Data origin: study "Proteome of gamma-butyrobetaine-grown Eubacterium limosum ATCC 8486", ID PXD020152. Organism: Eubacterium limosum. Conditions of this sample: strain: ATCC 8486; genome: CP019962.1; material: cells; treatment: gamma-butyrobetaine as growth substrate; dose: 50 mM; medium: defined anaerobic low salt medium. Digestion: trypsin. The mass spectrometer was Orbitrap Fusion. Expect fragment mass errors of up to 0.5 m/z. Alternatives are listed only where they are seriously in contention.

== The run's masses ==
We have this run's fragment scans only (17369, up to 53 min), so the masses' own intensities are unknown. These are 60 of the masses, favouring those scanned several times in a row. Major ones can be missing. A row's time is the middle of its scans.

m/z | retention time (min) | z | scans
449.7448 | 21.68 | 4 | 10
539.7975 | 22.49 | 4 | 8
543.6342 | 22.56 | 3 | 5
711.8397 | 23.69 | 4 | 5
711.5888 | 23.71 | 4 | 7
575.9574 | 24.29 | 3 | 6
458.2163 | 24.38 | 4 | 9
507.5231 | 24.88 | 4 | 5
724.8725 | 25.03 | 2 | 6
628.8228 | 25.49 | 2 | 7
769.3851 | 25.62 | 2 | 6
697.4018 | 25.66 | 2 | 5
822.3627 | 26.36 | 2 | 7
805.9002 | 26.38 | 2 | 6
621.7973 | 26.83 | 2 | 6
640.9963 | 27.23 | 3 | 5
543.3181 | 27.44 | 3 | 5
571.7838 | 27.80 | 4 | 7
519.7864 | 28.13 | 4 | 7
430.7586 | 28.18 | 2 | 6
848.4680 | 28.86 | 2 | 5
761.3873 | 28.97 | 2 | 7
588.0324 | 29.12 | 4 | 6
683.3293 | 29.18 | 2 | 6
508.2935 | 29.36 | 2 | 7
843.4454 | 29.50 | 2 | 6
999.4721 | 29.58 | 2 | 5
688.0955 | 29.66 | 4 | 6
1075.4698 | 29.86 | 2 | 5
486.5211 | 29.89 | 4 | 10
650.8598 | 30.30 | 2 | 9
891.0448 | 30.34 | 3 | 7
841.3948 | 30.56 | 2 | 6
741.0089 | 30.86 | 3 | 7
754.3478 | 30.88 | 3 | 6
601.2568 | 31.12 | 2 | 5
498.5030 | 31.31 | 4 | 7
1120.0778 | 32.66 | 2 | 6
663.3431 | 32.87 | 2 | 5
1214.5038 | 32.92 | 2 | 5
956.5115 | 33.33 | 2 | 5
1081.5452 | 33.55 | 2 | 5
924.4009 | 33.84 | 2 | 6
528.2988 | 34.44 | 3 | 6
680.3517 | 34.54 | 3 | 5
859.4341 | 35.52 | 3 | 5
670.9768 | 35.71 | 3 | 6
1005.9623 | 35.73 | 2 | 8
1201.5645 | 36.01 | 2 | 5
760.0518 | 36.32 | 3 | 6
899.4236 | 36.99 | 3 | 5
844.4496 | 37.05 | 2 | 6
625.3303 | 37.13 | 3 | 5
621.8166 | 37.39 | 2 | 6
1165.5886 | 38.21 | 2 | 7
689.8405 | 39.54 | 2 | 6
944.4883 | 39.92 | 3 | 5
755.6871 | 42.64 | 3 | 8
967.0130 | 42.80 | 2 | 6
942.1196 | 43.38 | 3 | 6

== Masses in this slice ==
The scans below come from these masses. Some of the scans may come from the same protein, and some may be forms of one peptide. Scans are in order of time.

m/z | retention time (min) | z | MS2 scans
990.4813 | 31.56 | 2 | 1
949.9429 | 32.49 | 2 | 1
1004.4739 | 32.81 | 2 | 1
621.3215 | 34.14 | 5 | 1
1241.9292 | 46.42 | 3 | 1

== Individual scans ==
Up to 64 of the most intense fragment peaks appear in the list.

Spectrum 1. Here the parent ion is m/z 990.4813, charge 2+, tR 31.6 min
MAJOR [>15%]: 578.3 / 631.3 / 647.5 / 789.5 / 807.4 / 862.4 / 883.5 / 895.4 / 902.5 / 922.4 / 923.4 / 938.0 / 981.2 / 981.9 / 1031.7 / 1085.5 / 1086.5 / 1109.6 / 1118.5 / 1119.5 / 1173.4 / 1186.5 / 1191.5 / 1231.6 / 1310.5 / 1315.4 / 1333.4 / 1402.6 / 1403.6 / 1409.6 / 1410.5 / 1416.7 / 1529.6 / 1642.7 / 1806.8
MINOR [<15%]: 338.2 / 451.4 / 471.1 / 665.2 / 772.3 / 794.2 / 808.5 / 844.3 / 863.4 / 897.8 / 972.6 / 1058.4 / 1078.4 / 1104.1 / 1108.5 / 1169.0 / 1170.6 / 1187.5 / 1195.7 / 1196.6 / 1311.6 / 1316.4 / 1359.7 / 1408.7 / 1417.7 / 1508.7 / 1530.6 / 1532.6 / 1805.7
Fragment matches: nothing assigned
Peptide: unassigned

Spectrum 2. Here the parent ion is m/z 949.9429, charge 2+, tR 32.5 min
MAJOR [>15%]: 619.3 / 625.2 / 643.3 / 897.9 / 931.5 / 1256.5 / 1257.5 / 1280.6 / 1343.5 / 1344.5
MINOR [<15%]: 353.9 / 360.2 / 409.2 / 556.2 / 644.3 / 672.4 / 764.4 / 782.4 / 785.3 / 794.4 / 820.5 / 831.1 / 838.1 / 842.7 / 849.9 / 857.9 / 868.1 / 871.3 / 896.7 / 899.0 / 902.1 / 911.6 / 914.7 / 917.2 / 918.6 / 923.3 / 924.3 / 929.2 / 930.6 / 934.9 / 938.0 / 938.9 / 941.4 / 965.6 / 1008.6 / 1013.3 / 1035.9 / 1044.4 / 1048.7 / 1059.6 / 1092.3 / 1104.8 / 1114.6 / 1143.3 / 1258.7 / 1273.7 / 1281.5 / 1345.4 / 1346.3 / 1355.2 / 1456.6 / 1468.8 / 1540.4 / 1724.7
Fragment matches:
360.2 y3 +NAR
619.3 y6 +STA
782.4 y7 +Y
1044.4 y9 +DF
1256.5 y11 +PD
1343.5 y12 +S
672.4 y12(2+)
1456.6 y13 +L
785.3 y14(2+) +L
849.9 y15(2+) +E
556.2 b5
643.3 b6 +S
1280.6 b11
1724.7 b16
625.2 b6-H2O
644.3 b6 isotope
1257.5 y11 isotope
1281.5 b11 isotope
1344.5 y12 isotope
Peptide: AEELLSPDDFYSTANAR
Match confidence: very strong, 99%
From: Replicative DNA helicase (B2M23_03050, A0AAC9QRT5)

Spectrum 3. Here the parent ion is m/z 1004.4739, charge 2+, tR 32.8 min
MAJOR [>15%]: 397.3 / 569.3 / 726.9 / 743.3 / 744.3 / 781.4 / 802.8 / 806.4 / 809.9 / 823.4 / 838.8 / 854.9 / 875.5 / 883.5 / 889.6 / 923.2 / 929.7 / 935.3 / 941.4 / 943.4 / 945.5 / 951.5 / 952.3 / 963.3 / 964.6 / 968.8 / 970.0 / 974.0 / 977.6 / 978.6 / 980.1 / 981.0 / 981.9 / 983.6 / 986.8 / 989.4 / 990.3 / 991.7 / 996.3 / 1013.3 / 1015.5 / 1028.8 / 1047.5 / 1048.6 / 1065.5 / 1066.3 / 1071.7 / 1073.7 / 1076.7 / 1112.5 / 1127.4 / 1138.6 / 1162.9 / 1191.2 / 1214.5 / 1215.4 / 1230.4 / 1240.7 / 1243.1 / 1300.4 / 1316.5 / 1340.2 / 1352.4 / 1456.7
Fragment matches:
397.3 y3 +YSK
569.3 y5 +GD
743.3 y7 +SS
943.4 y9 +SL
1127.4 y11 +LA
1214.5 y12 +S
1456.7 y14 +EI
1065.5 b10
1352.4 b13 +SLS
744.3 y7 isotope
1215.4 y12 isotope
Peptide: TTGYEEISLASLSSGDYSK
Match confidence: strong, 90%
From: TIGR03960 family B12-binding radical SAM protein (PTZ04_08390, A0ABT5UPC8)

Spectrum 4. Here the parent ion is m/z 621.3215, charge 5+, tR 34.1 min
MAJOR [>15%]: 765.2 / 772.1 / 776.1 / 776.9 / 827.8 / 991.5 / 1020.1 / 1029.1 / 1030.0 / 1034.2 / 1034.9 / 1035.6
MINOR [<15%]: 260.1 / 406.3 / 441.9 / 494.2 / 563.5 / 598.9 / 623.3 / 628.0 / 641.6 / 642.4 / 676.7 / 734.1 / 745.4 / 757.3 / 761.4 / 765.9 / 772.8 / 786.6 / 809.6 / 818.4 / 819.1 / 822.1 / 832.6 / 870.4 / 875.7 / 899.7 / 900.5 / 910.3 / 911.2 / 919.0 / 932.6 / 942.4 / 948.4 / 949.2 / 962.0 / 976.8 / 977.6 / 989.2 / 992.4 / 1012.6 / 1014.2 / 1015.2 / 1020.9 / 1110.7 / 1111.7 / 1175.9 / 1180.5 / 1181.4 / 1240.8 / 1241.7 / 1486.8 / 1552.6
Fragment matches: nothing assigned
Peptide: unidentified

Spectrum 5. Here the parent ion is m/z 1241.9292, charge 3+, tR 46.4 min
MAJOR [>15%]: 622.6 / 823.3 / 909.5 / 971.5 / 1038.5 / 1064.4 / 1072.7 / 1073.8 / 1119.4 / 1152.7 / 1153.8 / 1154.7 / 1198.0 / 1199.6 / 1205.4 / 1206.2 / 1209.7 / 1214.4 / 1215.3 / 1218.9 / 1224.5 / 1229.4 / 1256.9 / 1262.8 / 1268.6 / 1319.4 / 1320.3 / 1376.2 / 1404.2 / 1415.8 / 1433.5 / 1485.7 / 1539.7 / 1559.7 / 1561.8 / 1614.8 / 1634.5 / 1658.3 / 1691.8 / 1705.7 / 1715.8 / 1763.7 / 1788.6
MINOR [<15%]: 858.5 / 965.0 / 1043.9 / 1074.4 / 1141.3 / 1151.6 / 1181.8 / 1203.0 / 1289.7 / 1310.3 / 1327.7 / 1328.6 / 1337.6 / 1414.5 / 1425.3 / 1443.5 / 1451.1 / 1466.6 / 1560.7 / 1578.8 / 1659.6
Fragment matches:
909.5 y8
1038.5 y9 +E
1151.6 y10 +I
1337.6 y12 +SV
1466.6 y13 +E
1043.9 y18(2+)
1072.7 y19(2+) +G
1198.0 y21(2+) +SY
1319.4 y23(2+) +N[+0.9840]E
1376.2 y24(2+) +L
1691.8 y30(2+)
858.5 b8
971.5 b9 +I
1199.6 b11 +LN[+0.9840]
1328.6 b12 +E
1415.8 b13 +S
1578.8 b14 +Y
1763.7 b16 +GQ
1614.8 b29(2+)
1658.3 b30(2+) +S
1788.6 b32(2+) +IF
Peptide: NLIDTATEILN[+0.9840]ESYGQYDDVESVIESAEQSIFK via the M+2 peak
Match confidence: moderate, 80%
Also possible: NLIDTATEILNESYGQ[+0.9840]YDDVESVIESAEQSIFK via the M+2 peak [very weak, 5%]
From: Replicative DNA helicase (B2M23_03050, A0AAC9QRT5)

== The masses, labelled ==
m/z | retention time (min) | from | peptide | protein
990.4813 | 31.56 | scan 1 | unknown | -
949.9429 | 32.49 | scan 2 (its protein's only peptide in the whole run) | AEELLSPDDFYSTANAR | Replicative DNA helicase (A0AAC9QRT5) (rests on one peptide)
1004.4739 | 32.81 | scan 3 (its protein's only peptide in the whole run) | TTGYEEISLASLSSGDYSK | TIGR03960 family B12-binding radical SAM protein (A0ABT5UPC8) (rests on one peptide)
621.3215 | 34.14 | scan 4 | unknown | -
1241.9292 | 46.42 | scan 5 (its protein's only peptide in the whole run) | NLIDTATEILN[+0.9840]ESYGQYDDVESVIESAEQSIFK via the M+2 peak (uncertain) | Replicative DNA helicase (A0AAC9QRT5) (rests on one peptide)

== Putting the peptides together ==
- Scans 2 and 5: 2 peptides of Replicative DNA helicase (B2M23_03050, A0AAC9QRT5). These scans cover residues 31-47 and 114-146 of its 446 residues.